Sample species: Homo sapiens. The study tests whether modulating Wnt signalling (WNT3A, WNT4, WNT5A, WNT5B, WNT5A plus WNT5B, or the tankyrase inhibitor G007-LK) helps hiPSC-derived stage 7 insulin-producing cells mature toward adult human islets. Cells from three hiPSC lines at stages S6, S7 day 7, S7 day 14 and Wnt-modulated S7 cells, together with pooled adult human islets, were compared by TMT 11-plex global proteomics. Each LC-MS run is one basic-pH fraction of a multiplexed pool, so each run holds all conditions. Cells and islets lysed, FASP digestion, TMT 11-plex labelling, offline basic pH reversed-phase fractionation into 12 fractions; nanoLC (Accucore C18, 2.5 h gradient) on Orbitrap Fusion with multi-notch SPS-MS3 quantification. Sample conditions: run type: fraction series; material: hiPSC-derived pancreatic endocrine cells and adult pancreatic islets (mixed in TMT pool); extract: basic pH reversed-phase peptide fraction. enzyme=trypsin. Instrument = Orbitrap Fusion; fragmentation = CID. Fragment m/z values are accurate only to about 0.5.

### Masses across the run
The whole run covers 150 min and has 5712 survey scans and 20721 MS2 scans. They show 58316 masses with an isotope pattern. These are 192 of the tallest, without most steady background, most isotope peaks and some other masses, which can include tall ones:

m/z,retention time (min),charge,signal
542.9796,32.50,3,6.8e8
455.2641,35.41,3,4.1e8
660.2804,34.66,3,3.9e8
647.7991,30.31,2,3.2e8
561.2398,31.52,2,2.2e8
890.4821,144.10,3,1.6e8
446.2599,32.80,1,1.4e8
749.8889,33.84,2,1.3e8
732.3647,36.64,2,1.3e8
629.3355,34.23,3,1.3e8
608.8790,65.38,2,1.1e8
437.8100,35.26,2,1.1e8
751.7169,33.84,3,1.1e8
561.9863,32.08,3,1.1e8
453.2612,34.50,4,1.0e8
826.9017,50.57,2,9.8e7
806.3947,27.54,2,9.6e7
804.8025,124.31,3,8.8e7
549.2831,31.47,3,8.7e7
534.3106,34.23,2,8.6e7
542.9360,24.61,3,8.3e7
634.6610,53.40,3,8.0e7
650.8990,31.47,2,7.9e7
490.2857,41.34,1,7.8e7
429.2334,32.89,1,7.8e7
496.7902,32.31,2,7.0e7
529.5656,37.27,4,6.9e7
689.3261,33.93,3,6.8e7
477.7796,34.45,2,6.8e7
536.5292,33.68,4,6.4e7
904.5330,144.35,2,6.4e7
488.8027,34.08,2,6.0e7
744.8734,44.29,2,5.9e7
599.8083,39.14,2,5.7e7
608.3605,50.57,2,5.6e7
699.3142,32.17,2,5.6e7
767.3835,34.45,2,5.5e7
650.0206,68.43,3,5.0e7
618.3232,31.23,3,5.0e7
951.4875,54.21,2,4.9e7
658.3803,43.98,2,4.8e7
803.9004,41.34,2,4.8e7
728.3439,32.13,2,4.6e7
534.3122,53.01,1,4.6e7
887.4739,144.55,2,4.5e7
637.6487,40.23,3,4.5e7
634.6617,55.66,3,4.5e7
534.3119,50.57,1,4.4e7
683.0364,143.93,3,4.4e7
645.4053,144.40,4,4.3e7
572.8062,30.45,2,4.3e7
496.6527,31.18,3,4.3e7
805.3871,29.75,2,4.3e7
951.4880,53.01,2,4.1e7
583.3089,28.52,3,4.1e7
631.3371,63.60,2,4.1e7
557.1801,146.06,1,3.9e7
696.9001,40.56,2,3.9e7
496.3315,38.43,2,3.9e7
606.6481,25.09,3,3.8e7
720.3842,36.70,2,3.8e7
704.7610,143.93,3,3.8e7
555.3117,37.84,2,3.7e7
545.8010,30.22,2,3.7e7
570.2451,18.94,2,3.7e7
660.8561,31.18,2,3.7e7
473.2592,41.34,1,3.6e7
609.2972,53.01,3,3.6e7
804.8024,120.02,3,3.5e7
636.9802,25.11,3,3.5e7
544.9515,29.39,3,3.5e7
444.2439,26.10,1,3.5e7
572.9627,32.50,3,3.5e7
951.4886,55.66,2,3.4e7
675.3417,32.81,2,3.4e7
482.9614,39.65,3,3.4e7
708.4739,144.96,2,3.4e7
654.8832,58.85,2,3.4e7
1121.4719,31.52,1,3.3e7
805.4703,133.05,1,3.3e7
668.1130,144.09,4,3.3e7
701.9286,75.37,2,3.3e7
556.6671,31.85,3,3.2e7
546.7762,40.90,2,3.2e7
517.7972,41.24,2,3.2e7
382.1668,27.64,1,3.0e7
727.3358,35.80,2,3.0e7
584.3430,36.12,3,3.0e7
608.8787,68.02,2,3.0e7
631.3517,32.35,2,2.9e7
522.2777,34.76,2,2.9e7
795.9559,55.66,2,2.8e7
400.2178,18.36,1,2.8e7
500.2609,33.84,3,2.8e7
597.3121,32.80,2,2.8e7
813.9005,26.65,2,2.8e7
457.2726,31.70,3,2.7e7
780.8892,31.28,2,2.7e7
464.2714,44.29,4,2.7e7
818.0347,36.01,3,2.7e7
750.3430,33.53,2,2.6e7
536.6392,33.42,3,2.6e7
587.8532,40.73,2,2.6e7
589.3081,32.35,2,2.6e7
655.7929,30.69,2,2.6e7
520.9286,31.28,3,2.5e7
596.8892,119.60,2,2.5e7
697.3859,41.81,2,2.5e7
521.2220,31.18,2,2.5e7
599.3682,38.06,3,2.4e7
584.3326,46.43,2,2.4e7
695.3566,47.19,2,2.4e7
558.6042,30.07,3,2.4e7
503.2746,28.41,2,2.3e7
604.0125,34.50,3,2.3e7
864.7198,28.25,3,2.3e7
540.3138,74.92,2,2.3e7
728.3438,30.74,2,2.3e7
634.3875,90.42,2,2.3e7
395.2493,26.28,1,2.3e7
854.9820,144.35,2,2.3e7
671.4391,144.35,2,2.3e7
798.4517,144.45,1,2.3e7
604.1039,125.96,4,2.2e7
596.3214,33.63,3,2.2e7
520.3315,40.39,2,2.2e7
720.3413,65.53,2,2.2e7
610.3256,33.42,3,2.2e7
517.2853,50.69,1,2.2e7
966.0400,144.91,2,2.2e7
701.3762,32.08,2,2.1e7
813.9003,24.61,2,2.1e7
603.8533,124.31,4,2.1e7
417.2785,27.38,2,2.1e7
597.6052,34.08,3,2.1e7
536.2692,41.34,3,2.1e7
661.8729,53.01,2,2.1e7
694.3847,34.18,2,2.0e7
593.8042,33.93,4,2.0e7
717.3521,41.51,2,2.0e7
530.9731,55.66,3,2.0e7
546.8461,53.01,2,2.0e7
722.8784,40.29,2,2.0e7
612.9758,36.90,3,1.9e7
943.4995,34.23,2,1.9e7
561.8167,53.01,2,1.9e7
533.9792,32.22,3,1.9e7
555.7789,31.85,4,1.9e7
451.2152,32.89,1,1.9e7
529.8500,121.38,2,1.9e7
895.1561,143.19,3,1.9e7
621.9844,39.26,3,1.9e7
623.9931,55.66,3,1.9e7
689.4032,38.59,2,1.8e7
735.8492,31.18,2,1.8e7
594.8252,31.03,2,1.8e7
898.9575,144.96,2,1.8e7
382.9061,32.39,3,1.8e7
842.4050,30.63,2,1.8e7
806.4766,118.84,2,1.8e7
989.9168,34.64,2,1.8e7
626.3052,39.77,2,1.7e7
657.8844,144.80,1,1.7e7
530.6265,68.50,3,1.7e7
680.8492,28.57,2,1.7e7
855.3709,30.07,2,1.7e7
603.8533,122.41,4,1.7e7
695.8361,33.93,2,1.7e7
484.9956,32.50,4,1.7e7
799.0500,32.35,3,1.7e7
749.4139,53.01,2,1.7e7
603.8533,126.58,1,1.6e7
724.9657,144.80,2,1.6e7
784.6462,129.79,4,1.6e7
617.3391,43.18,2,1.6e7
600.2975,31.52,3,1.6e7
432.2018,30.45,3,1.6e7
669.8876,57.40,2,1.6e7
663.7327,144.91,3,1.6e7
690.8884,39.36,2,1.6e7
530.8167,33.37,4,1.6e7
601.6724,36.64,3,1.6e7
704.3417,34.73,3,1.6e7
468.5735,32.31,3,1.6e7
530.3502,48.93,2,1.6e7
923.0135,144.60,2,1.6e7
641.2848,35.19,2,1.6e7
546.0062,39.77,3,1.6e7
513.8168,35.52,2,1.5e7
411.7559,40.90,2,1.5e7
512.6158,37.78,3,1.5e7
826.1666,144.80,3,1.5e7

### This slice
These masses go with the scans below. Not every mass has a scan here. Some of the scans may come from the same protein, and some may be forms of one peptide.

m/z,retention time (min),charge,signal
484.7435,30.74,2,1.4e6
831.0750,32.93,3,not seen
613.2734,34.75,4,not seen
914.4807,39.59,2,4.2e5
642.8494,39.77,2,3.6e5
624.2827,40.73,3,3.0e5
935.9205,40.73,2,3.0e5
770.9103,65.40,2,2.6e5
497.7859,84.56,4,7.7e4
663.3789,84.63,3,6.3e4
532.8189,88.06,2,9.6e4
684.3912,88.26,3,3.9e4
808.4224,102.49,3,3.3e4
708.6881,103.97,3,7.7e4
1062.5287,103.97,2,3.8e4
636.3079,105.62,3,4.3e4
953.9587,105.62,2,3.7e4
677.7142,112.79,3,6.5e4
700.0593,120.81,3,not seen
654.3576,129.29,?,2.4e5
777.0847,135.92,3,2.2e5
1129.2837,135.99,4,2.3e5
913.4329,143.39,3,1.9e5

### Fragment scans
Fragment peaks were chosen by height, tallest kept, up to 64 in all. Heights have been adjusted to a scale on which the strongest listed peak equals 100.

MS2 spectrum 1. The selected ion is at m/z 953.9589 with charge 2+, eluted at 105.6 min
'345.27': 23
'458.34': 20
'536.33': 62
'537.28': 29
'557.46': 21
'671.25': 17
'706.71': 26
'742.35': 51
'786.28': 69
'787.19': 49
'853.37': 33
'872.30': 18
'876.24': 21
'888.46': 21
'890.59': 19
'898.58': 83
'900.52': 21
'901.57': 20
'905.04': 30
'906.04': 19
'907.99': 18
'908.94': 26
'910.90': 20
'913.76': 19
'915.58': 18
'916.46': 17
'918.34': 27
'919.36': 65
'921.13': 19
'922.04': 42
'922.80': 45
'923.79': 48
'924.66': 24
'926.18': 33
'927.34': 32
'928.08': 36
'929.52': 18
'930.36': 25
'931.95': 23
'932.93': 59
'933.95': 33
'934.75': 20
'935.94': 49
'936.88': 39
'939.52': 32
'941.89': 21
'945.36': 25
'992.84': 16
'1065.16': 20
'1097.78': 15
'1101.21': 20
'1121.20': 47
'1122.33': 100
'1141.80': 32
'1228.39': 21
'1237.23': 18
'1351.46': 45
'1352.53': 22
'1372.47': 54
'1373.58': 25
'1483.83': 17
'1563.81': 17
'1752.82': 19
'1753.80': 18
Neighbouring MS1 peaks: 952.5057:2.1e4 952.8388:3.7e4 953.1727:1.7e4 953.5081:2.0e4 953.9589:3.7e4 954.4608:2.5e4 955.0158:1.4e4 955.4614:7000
Fragment ions: 345.27 [b1] | 458.34 [b2] | 536.33 [y2] | 537.28 [y2 isotope] | 557.46 [b3] | 671.25 [b4] | 786.28 [b5] | 915.58 [b6-H2O] | 1121.20 [y6]
Proposed peptide: (+229.16)-DLVNDFYC(+57.02)DC(+57.02)K(+229.16)
Estimated confidence: probable
From: Protein jagged-1 (JAG1, P78504)

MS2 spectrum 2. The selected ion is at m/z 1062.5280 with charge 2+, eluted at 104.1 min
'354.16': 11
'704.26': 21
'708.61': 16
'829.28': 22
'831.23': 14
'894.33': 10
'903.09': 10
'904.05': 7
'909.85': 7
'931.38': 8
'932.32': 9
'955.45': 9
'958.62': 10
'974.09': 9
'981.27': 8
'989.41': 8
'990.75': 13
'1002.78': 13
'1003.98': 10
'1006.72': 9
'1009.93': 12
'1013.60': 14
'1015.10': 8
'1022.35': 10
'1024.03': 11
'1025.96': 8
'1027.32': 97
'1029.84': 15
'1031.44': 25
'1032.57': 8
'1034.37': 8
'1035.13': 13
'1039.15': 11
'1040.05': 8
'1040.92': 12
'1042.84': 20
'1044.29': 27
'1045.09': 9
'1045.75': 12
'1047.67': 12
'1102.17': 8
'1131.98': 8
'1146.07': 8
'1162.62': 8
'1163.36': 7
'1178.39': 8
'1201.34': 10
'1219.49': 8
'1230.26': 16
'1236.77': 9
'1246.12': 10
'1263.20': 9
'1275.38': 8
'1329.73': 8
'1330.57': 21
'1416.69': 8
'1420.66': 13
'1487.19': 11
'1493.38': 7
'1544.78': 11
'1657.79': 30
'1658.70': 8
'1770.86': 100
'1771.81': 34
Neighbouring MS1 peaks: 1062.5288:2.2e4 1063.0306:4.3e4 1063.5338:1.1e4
Fragment ions: 354.16 [y3] | 704.26 [b4] | 708.61 [y6] | 894.33 [y7] | 1022.35 [y8] | 1416.69 [b10] | 1420.66 [y12] | 1544.78 [b11] | 1657.79 [b12] | 1658.70 [b12 isotope] | 1770.86 [b13] | 1771.81 [b13 isotope]
Proposed peptide: (+229.16)-C(+57.02)QADAQAQQWQLLPHT
Estimated confidence: confident
From: Polypeptide N-acetylgalactosaminyltransferase 16 (GALNT16, Q8N428)

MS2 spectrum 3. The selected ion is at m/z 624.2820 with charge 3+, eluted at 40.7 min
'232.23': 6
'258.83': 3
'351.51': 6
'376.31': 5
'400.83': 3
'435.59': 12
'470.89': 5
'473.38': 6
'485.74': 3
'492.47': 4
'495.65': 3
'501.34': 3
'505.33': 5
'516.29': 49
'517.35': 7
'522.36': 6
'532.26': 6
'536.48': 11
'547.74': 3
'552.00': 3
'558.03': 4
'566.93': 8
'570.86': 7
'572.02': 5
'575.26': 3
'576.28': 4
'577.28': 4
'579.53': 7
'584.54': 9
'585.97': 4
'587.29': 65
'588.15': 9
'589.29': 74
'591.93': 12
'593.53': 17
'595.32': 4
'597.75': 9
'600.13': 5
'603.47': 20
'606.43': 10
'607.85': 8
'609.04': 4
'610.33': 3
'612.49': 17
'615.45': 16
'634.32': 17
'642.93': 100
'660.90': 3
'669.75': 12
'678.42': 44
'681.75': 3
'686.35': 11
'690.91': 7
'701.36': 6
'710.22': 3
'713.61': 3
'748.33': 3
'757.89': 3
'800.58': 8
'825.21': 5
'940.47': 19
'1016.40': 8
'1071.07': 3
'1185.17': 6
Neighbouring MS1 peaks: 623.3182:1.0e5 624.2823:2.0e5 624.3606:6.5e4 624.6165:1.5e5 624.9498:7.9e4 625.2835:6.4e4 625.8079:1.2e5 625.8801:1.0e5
Fragment ions: 400.83 [y7 2+] | 516.29 [y4] | 517.35 [y4 isotope] | 522.36 [b2] | 536.48 [b7 2+] | 584.54 [b8-H2O 2+] | 587.29 [y5] | 588.15 [y5 isotope] | 593.53 [b8 2+] | 595.32 [a3] | 642.93 [b9 2+] | 678.42 [b10 2+] | 686.35 [y6] | 800.58 [y7] | 940.47 [b6]
Proposed peptide: (+229.16)-EYTSDDMNVAPEDR
Estimated confidence: confident
From: Brefeldin A-inhibited guanine nucleotide-exchange protein 1 (ARFGEF1, Q9Y6D6)

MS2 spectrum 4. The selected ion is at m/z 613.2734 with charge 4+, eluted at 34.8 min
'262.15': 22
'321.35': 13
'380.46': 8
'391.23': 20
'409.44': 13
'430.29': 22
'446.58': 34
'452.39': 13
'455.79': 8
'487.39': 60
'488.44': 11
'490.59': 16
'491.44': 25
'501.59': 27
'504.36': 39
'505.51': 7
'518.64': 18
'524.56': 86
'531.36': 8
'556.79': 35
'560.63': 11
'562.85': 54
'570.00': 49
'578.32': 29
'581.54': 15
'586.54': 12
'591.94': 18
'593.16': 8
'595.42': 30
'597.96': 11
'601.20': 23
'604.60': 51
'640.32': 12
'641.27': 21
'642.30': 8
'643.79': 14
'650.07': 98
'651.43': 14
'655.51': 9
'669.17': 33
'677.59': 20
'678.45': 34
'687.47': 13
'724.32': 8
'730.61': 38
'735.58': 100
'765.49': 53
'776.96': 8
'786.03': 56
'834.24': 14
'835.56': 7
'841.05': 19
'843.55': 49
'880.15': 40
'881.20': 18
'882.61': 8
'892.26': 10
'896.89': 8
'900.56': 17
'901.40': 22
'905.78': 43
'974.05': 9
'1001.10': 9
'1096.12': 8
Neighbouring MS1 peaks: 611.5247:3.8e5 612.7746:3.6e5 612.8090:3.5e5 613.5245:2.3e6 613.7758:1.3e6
Fragment ions: 262.15 [y2] | 321.35 [y5 2+] | 380.46 [y9 3+] | 391.23 [y3] | 409.44 [y10 3+] | 430.29 [b2] | 452.39 [y11 3+] | 487.39 [b3] | 488.44 [b3 isotope] | 504.36 [y4] | 505.51 [y4 isotope] | 524.56 [y13 3+] | 562.85 [y14 3+] | 570.00 [y9 2+] | 601.20 [y15 3+] | 604.60 [b9-H2O 2+ or y10-H2O 2+] | 641.27 [y5] | 642.30 [y5 isotope] | 655.51 [y16 3+] | 730.61 [b17 3+] | 735.58 [y12 2+] | 765.49 [b5] | 786.03 [y13 2+] | 841.05 [b13 2+] | 843.55 [y14 2+] | 905.78 [b14 2+]
Proposed peptide: (+229.16)-SIGYDDTDESHC(+57.02)AEHIESR
Estimated confidence: confident
From: Perilipin-2 (PLIN2, Q99541)

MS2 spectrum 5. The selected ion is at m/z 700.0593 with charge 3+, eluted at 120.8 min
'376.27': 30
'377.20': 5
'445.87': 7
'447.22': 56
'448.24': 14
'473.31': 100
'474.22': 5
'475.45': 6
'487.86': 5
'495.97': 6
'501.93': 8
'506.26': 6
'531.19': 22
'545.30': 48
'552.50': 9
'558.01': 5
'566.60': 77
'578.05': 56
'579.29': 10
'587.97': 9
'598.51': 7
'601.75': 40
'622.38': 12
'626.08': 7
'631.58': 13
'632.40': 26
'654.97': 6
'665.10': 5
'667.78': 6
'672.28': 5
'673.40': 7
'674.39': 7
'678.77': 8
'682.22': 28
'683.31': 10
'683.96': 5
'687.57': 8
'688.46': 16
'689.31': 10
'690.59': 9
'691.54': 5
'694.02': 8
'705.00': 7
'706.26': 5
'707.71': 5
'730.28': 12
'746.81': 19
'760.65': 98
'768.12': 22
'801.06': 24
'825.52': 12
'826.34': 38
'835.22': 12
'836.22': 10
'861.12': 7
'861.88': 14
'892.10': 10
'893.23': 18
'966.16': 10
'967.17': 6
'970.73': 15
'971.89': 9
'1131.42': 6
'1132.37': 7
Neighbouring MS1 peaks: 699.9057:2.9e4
Fragment ions: 376.27 [y1] | 377.20 [y1 isotope] | 447.22 [y2] | 448.24 [y2 isotope] | 501.93 [b6 2+] | 566.60 [b7 2+] | 578.05 [y3] | 631.58 [b8 2+] | 706.26 [y4] | 760.65 [b10 2+] | 826.34 [b11 2+] | 835.22 [y5] | 861.88 [b12 2+] | 1131.42 [b7]
Proposed peptide: (+229.16)-RLLYNLEMEQMAK(+229.16) selected as M+1
Estimated confidence: likely
Other contenders: (+229.16)-RLLYN(+0.98)LEMEQMAK(+229.16), unlikely
From: Brefeldin A-inhibited guanine nucleotide-exchange protein 1 (ARFGEF1, Q9Y6D6) (or a close relative)

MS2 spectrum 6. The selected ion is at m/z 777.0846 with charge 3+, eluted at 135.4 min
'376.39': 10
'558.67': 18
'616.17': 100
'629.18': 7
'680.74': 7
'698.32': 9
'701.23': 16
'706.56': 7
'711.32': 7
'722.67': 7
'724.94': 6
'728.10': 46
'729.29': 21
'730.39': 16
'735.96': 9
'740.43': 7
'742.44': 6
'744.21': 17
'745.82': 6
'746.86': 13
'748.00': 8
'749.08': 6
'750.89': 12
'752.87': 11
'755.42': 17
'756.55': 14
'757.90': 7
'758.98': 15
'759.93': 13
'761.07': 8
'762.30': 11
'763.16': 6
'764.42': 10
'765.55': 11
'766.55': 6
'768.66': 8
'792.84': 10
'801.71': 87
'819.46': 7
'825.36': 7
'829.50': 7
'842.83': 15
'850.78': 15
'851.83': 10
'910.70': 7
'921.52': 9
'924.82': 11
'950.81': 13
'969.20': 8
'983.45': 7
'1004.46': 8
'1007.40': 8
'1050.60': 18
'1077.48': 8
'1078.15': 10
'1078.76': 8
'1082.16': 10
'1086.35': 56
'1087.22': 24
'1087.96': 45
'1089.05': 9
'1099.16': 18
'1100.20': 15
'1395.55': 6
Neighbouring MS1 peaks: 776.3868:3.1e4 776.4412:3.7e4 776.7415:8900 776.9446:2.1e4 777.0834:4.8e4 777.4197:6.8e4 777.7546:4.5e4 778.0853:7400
Fragment ions: 558.67 [b6 2+] | 616.17 [b7 2+] | 629.18 [y4] | 711.32 [y5-NH3] | 728.10 [y5] | 729.29 [y5 isotope] | 740.43 [b5-H2O] | 744.21 [b9 2+] | 801.71 [b10 2+] | 825.36 [y6-H2O] | 850.78 [b11 2+] | 924.82 [b12 2+] | 950.81 [y13 2+] | 1004.46 [b13 2+] | 1007.40 [y14 2+] | 1078.15 [b14 2+]
Proposed peptide: (+229.16)-SISQLK(+229.16)DQQDVFC(+57.02)FR
Estimated confidence: confident
From: Signal transducer and activator of transcription 2 (STAT2, P52630)

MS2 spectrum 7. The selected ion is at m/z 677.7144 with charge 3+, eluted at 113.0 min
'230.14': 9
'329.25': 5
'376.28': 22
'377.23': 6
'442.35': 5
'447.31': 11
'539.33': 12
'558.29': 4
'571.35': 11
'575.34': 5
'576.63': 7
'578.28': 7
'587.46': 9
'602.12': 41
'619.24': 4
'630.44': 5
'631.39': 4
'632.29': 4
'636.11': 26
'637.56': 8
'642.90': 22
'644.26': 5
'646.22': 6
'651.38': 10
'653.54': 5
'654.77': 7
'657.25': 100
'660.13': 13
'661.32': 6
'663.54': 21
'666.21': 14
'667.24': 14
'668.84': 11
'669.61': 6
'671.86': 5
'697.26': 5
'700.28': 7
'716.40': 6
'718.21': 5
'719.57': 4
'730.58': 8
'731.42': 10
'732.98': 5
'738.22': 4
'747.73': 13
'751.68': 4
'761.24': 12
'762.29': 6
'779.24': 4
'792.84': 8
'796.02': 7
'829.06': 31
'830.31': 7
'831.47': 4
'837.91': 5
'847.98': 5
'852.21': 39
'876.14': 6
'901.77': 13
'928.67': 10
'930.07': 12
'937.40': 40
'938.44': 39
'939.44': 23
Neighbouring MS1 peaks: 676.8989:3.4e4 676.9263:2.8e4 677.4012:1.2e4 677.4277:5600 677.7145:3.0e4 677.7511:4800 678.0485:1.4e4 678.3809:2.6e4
Fragment ions: 329.25 [b1] | 376.28 [y1] | 377.23 [y1 isotope] | 442.35 [b2] | 447.31 [y2] | 558.29 [y3-NH3] | 571.35 [b3] | 575.34 [y3] | 578.28 [b8 2+] | 602.12 [y8 2+] | 636.11 [b9 2+] | 666.21 [y9 2+] | 852.21 [y12 2+]
Proposed peptide: (+229.16)-VLEEELGRDWQAK(+229.16)
Estimated confidence: probable
From: Atypical kinase COQ8B, mitochondrial (COQ8B, Q96D53)

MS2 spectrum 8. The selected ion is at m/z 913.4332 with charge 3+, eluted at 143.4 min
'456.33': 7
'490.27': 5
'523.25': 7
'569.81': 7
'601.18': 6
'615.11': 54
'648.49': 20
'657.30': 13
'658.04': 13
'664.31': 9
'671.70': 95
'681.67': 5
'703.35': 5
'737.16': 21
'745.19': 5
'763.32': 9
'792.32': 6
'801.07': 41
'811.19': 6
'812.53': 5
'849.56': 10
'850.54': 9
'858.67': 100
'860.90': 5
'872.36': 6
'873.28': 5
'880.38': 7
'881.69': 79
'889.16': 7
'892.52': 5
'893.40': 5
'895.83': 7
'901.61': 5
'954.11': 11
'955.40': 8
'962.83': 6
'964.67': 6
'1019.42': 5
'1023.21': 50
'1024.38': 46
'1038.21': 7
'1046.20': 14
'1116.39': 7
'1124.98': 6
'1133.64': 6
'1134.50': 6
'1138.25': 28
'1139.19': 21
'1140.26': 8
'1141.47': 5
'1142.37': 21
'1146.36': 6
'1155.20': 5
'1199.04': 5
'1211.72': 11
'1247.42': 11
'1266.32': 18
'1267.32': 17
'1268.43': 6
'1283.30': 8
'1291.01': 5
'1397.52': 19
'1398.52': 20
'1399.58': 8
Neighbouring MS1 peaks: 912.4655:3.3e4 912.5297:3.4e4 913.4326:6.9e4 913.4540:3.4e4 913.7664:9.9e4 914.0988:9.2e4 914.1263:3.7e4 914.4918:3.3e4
Fragment ions: 523.25 [b3] | 615.11 [b9 2+] | 664.31 [y6] | 671.70 [b10 2+] | 737.16 [b11 2+] | 801.07 [b12 2+] | 811.19 [y7] | 858.67 [b13 2+] | 954.11 [b7] | 955.40 [b15-H2O 2+] | 1023.21 [y9] | 1138.25 [y10] | 1139.19 [y10 isotope] | 1211.72 [b19 2+] | 1247.42 [b20 2+] | 1266.32 [y11] | 1267.32 [y11 isotope] | 1397.52 [y12] | 1398.52 [y12 isotope]
Proposed peptide: (+229.16)-HGVSQTDC(+57.02)NIMQDPDFSFLAAR
Estimated confidence: confident
From: Chromodomain-helicase-DNA-binding protein 8 (CHD8, Q9HCK8)

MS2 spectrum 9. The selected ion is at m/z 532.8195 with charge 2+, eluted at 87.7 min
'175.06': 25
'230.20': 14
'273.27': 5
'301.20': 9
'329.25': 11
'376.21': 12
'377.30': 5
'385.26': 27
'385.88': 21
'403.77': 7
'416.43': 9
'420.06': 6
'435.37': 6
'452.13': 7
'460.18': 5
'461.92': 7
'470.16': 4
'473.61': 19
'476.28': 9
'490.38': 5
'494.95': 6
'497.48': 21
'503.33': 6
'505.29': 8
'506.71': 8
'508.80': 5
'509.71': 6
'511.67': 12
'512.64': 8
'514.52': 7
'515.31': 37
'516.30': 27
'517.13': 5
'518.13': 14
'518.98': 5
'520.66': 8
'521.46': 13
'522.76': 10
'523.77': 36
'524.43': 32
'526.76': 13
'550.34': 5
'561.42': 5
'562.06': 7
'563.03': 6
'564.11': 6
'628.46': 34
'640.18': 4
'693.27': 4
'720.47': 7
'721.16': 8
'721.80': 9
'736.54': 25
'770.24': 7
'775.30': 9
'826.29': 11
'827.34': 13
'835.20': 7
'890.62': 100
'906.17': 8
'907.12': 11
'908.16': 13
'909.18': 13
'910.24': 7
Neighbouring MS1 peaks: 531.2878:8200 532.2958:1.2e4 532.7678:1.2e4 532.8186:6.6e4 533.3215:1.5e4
Fragment ions: 175.06 [y1] | 301.20 [a1] | 329.25 [b1] | 416.43 [b2] | 497.48 [b3-H2O] | 515.31 [b3] | 523.77 [precursor-H2O 2+] | 550.34 [y4] | 628.46 [b4] | 736.54 [y6] | 890.62 [b6]
Proposed peptide: (+229.16)-VSVLFDR
Estimated confidence: likely
From: Huntingtin (HTT, P42858), if the peptide is right

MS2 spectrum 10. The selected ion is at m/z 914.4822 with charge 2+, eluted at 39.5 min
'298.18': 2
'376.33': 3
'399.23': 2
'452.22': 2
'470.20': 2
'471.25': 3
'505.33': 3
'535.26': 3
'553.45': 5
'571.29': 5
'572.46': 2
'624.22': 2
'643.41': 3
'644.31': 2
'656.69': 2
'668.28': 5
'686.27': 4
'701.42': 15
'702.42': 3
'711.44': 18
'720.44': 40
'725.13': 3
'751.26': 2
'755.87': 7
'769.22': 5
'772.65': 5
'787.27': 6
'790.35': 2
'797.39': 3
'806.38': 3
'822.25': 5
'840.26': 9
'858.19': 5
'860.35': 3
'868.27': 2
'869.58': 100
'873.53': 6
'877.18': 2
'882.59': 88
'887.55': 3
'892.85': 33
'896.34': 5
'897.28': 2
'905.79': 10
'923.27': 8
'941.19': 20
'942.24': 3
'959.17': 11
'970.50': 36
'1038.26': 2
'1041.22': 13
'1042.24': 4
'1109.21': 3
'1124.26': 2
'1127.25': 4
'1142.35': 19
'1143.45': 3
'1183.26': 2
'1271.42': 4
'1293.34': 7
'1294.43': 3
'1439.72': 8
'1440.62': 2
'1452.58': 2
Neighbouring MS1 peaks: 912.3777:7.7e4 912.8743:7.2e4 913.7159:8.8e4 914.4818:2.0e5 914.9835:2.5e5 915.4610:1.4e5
Fragment ions: 376.33 [y1] | 505.33 [y2] | 668.28 [b7-H2O] | 686.27 [b7] | 701.42 [y4] | 702.42 [y4 isotope] | 711.44 [y12-H2O 2+] | 720.44 [y12 2+] | 755.87 [y13 2+] | 769.22 [b8-H2O] | 787.27 [b8] | 806.38 [y14 2+] | 840.26 [b9-H2O] | 858.19 [b9] | 869.58 [y6] | 941.19 [b10-H2O] | 942.24 [b10-H2O isotope] | 959.17 [b10] | 970.50 [y7] | 1041.22 [y8] | 1042.24 [y8 isotope] | 1142.35 [y9] | 1143.45 [y9 isotope] | 1439.72 [y12] | 1440.62 [y12 isotope] | 1452.58 [b15]
Proposed peptide: SETAPAETATPAPVEK(+229.16)
Estimated confidence: confident
From: Histone H1.5 (H1-5, P16401)

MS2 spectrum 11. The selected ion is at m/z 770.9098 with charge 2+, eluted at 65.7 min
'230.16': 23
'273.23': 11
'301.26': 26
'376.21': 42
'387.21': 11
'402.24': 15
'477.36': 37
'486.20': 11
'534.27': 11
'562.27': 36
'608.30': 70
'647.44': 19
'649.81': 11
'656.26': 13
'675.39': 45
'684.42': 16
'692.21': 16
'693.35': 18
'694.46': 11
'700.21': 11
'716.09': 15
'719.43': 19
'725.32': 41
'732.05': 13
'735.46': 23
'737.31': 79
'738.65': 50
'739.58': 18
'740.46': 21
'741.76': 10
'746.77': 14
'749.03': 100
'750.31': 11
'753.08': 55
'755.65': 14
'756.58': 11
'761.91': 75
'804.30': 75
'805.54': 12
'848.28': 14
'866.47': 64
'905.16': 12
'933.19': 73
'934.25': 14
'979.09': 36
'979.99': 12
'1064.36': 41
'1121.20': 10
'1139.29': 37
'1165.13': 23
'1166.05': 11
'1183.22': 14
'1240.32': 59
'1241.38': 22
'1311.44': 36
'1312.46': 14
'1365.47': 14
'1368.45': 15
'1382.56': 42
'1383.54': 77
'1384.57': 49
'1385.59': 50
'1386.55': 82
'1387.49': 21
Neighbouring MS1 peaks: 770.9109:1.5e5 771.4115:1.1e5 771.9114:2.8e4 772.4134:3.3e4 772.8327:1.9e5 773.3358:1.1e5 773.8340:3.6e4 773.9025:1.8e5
Fragment ions: 273.23 [a1] | 301.26 [b1] | 376.21 [y1] | 402.24 [b2] | 477.36 [y2] | 534.27 [a3] | 562.27 [b3] | 608.30 [y3] | 675.39 [b4] | 737.31 [y4] | 761.91 [precursor-H2O 2+] | 804.30 [b5] | 848.28 [y5-H2O] | 866.47 [y5] | 933.19 [b6] | 934.25 [b6 isotope] | 1064.36 [b7] | 1139.29 [y7] | 1240.32 [y8] | 1241.38 [y8 isotope]
Proposed peptide: (+229.16)-ATC(+57.02)LEEMTK(+229.16)
Estimated confidence: confident
From: Queuine tRNA-ribosyltransferase catalytic subunit 1 (QTRT1, Q9BXR0)

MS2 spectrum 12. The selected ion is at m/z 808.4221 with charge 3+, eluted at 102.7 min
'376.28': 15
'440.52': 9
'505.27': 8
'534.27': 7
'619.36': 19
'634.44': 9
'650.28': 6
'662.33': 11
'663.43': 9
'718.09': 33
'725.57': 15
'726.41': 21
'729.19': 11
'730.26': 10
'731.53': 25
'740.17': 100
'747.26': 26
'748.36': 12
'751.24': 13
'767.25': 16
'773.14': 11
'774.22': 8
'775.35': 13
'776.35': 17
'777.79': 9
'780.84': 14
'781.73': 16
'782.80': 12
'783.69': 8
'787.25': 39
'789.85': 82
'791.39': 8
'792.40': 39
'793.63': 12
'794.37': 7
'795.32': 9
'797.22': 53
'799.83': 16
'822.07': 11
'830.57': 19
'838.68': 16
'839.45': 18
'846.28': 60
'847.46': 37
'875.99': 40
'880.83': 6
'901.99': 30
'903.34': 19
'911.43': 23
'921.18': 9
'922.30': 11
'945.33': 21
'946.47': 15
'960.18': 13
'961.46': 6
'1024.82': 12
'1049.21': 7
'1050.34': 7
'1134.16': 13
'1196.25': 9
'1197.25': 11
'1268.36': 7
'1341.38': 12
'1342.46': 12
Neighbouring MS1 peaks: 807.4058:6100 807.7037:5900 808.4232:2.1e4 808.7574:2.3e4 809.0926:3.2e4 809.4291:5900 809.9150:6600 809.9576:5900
Fragment ions: 376.28 [y1 or b5 2+] | 505.27 [y2] | 619.36 [y3] | 650.28 [b4] | 662.33 [b11-H2O 2+] | 729.19 [y10 2+ or y4-H2O] | 740.17 [b12 2+] | 747.26 [y4] | 748.36 [y4 isotope] | 751.24 [b5] | 773.14 [y11 2+] | 789.85 [b13 2+] | 792.40 [y12-H2O 2+] | 794.37 [a6] | 838.68 [b14 2+] | 846.28 [y5] | 847.46 [y5 isotope] | 903.34 [b15 2+] | 945.33 [y6] | 946.47 [y6 isotope] | 960.18 [b16 2+] | 961.46 [y15 2+] | 1024.82 [b17 2+] | 1341.38 [b11] | 1342.46 [b11 isotope]
Proposed peptide: (+229.16)-AAMFTAGSNFNHVVQNEK(+229.16)
Estimated confidence: confident
From: Protein-S-isoprenylcysteine O-methyltransferase (ICMT, O60725)

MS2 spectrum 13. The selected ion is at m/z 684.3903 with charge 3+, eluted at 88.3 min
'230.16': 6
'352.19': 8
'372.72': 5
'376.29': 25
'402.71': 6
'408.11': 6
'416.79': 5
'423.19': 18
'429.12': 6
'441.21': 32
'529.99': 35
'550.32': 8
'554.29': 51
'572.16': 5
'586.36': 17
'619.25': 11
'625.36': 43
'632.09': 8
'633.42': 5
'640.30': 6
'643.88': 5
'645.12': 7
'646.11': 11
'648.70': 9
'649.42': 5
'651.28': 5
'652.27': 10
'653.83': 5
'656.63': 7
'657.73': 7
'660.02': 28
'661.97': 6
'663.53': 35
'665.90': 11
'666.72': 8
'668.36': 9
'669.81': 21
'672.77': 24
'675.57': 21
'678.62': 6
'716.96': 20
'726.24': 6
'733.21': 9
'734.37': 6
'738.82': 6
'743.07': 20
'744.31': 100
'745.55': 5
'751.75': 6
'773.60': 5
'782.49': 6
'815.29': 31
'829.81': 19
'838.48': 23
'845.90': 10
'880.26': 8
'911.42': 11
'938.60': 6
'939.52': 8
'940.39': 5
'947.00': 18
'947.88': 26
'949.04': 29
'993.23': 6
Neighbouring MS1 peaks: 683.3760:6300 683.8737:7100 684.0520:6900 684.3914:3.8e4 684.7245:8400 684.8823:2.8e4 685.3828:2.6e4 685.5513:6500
Fragment ions: 376.29 [y1] | 416.79 [b3 2+] | 441.21 [y6 2+] | 529.99 [b5 2+] | 586.36 [b6 2+] | 619.25 [y4] | 660.02 [b7 2+] | 716.96 [b8 2+] | 733.21 [y5] | 838.48 [b11 2+] | 845.90 [y11 2+] | 911.42 [b4-H2O]
Proposed peptide: (+229.16)-MNK(+229.16)PELFNGGEK(+229.16)
Estimated confidence: confident
From: POU domain, class 4, transcription factor 1 (POU4F1, Q01851)

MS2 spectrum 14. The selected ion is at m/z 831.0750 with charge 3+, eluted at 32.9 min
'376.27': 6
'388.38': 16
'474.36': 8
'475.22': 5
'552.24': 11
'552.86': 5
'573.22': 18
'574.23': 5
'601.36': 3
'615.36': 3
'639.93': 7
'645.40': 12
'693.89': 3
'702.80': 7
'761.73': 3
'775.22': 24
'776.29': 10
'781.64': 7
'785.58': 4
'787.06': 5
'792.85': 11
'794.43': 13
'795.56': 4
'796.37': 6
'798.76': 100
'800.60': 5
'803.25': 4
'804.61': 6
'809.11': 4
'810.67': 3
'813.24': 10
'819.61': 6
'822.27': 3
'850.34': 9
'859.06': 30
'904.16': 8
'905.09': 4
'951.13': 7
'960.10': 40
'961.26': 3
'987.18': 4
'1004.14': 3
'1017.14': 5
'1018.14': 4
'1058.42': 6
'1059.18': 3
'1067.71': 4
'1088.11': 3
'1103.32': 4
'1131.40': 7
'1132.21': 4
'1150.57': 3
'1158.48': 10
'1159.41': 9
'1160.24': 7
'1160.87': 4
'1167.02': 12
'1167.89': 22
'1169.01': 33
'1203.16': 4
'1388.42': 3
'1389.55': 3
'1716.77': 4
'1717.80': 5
Fragment ions: 376.27 [y1] | 388.38 [y4 2+ or b6 2+] | 474.36 [y6 2+] | 552.24 [y8 2+] | 573.22 [b4] | 574.23 [b4 isotope] | 645.40 [y10 2+] | 775.22 [b6 or y4] | 792.85 [b15-H2O 2+ or b15-NH3 2+] | 794.43 [y13 2+] | 859.06 [y14 2+ or b16 2+] | 904.16 [b7] | 905.09 [b7 isotope] | 960.10 [y16 2+] | 1058.42 [b19 2+] | 1388.42 [b12] | 1389.55 [b12 isotope]
Proposed peptide: (+229.16)-GGNDSDELANGEVGGDRNEK(+229.16)
Estimated confidence: confident
From: Transport and Golgi organization protein 1 homolog (MIA3, Q5JRA6)

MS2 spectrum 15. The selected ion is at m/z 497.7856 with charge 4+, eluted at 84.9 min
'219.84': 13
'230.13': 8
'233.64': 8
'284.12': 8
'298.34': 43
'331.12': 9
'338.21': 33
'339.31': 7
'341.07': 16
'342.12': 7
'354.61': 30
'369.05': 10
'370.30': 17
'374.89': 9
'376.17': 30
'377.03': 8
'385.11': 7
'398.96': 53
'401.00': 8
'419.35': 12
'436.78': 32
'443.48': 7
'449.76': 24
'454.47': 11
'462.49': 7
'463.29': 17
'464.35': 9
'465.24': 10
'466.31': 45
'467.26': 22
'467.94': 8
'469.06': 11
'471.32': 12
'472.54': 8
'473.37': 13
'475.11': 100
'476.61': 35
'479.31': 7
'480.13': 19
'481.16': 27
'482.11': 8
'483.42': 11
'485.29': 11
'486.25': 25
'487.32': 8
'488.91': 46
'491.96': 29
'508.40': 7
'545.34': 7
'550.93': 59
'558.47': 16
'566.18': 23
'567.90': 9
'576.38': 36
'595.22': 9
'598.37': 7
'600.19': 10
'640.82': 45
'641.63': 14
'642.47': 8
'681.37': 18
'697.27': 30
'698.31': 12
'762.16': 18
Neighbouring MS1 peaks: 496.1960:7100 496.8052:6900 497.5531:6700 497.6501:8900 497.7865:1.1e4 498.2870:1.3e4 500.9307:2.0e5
Fragment ions: 233.64 [b2 2+] | 298.34 [b3 2+] | 338.21 [y2] | 398.96 [b6 3+] | 419.35 [b5 2+] | 436.78 [b7 3+] | 466.31 [b2] | 467.26 [y3] | 475.11 [b8 3+] | 566.18 [y4] | 576.38 [y7 2+] | 640.82 [y8 2+] | 681.37 [y5] | 762.16 [y10 2+]
Proposed peptide: (+229.16)-VHELEK(+229.16)LDVEYR
Estimated confidence: confident
From: CAP-Gly domain-containing linker protein 2 (CLIP2, Q9UDT6)

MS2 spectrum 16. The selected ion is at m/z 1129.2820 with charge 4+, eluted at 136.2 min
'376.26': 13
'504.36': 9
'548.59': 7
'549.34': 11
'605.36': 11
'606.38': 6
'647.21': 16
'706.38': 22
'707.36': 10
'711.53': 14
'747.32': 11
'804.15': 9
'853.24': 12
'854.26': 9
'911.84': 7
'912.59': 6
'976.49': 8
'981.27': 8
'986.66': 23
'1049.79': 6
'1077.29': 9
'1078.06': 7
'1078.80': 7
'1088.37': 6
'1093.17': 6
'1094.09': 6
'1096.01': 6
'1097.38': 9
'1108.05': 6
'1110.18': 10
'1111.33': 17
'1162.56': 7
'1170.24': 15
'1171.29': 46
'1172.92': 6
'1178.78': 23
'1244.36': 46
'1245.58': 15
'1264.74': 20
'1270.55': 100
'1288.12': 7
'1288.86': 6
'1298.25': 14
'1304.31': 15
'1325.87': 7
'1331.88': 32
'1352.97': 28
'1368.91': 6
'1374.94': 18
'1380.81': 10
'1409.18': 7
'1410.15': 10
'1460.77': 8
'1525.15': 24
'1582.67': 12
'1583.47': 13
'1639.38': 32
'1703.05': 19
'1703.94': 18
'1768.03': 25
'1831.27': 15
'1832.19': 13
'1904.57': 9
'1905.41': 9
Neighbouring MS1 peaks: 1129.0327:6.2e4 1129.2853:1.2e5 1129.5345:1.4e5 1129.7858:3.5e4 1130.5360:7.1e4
Fragment ions: 376.26 [y1] | 504.36 [y2] | 605.36 [y3] | 647.21 [b9 2+] | 706.38 [y4] | 707.36 [y4 isotope] | 711.53 [b10 2+] | 747.32 [b11 2+] | 912.59 [b14 2+] | 1171.29 [b19 2+] | 1244.36 [b20 2+] | 1264.74 [a9] | 1288.12 [b21 2+] | 1352.97 [b22 2+] | 1525.15 [b25 2+] | 1582.67 [b26 2+] | 1703.05 [b28 2+] | 1831.27 [b30 2+]
Proposed peptide: (+229.16)-EREPEPEPVEAN(+0.98)SEESDSVFSENTEDLQEQFTTQK(+229.16)
Estimated confidence: unlikely
Other contenders: (+229.16)-EREPEPEPVEANSEESDSVFSENTEDLQEQFTTQK(+229.16) selected as M+1, unlikely; (+229.16)-EREPEPEPVEANSEESDSVFSEN(+0.98)TEDLQEQFTTQK(+229.16), unlikely; (+229.16)-EREPEPEPVEANSEESDSVFSENTEDLQ(+0.98)EQFTTQK(+229.16), unlikely
From: Transport and Golgi organization protein 1 homolog (MIA3, Q5JRA6), if the peptide is right

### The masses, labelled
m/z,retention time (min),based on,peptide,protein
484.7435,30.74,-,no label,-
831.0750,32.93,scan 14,(+229.16)-GGNDSDELANGEVGGDRNEK(+229.16),MIA3
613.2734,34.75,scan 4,(+229.16)-SIGYDDTDESHC(+57.02)AEHIESR,PLIN2
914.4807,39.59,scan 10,SETAPAETATPAPVEK(+229.16),H1-5
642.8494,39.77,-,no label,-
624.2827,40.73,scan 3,(+229.16)-EYTSDDMNVAPEDR,ARFGEF1
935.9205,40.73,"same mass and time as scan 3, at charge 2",(+229.16)-EYTSDDMNVAPEDR,ARFGEF1
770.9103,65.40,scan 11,(+229.16)-ATC(+57.02)LEEMTK(+229.16),QTRT1
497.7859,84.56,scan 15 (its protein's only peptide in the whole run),(+229.16)-VHELEK(+229.16)LDVEYR,CLIP2 (rests on one peptide)
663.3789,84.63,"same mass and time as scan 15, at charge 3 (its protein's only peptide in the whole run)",(+229.16)-VHELEK(+229.16)LDVEYR,CLIP2 (rests on one peptide)
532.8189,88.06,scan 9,(+229.16)-VSVLFDR (uncertain),"HTT, if the peptide is right"
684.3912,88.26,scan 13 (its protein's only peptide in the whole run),(+229.16)-MNK(+229.16)PELFNGGEK(+229.16),POU4F1 (rests on one peptide)
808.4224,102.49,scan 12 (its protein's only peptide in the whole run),(+229.16)-AAMFTAGSNFNHVVQNEK(+229.16),ICMT (rests on one peptide)
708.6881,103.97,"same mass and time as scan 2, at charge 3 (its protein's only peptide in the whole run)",(+229.16)-C(+57.02)QADAQAQQWQLLPHT,GALNT16 (rests on one peptide)
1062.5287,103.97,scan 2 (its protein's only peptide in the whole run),(+229.16)-C(+57.02)QADAQAQQWQLLPHT,GALNT16 (rests on one peptide)
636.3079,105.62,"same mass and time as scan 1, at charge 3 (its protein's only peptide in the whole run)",(+229.16)-DLVNDFYC(+57.02)DC(+57.02)K(+229.16),JAG1 (rests on one peptide)
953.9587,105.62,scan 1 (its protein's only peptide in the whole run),(+229.16)-DLVNDFYC(+57.02)DC(+57.02)K(+229.16),JAG1 (rests on one peptide)
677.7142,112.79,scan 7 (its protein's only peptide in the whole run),(+229.16)-VLEEELGRDWQAK(+229.16),COQ8B (rests on one peptide)
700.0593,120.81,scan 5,(+229.16)-RLLYNLEMEQMAK(+229.16) selected as M+1 (uncertain),ARFGEF1 (or a close relative)
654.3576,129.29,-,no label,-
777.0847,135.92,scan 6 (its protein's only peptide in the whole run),(+229.16)-SISQLK(+229.16)DQQDVFC(+57.02)FR,STAT2 (rests on one peptide)
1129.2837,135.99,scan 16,(+229.16)-EREPEPEPVEAN(+0.98)SEESDSVFSENTEDLQEQFTTQK(+229.16) (only a guess),"MIA3, if the peptide is right"
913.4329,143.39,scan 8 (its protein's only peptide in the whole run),(+229.16)-HGVSQTDC(+57.02)NIMQDPDFSFLAAR,CHD8 (rests on one peptide)

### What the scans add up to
- Scans 3 and 5: 2 peptides of Brefeldin A-inhibited guanine nucleotide-exchange protein 1 (ARFGEF1, Q9Y6D6). These scans cover residues 908-920 and 1363-1376 of its 1849 residues. 1 of the peptides could also come from a close relative.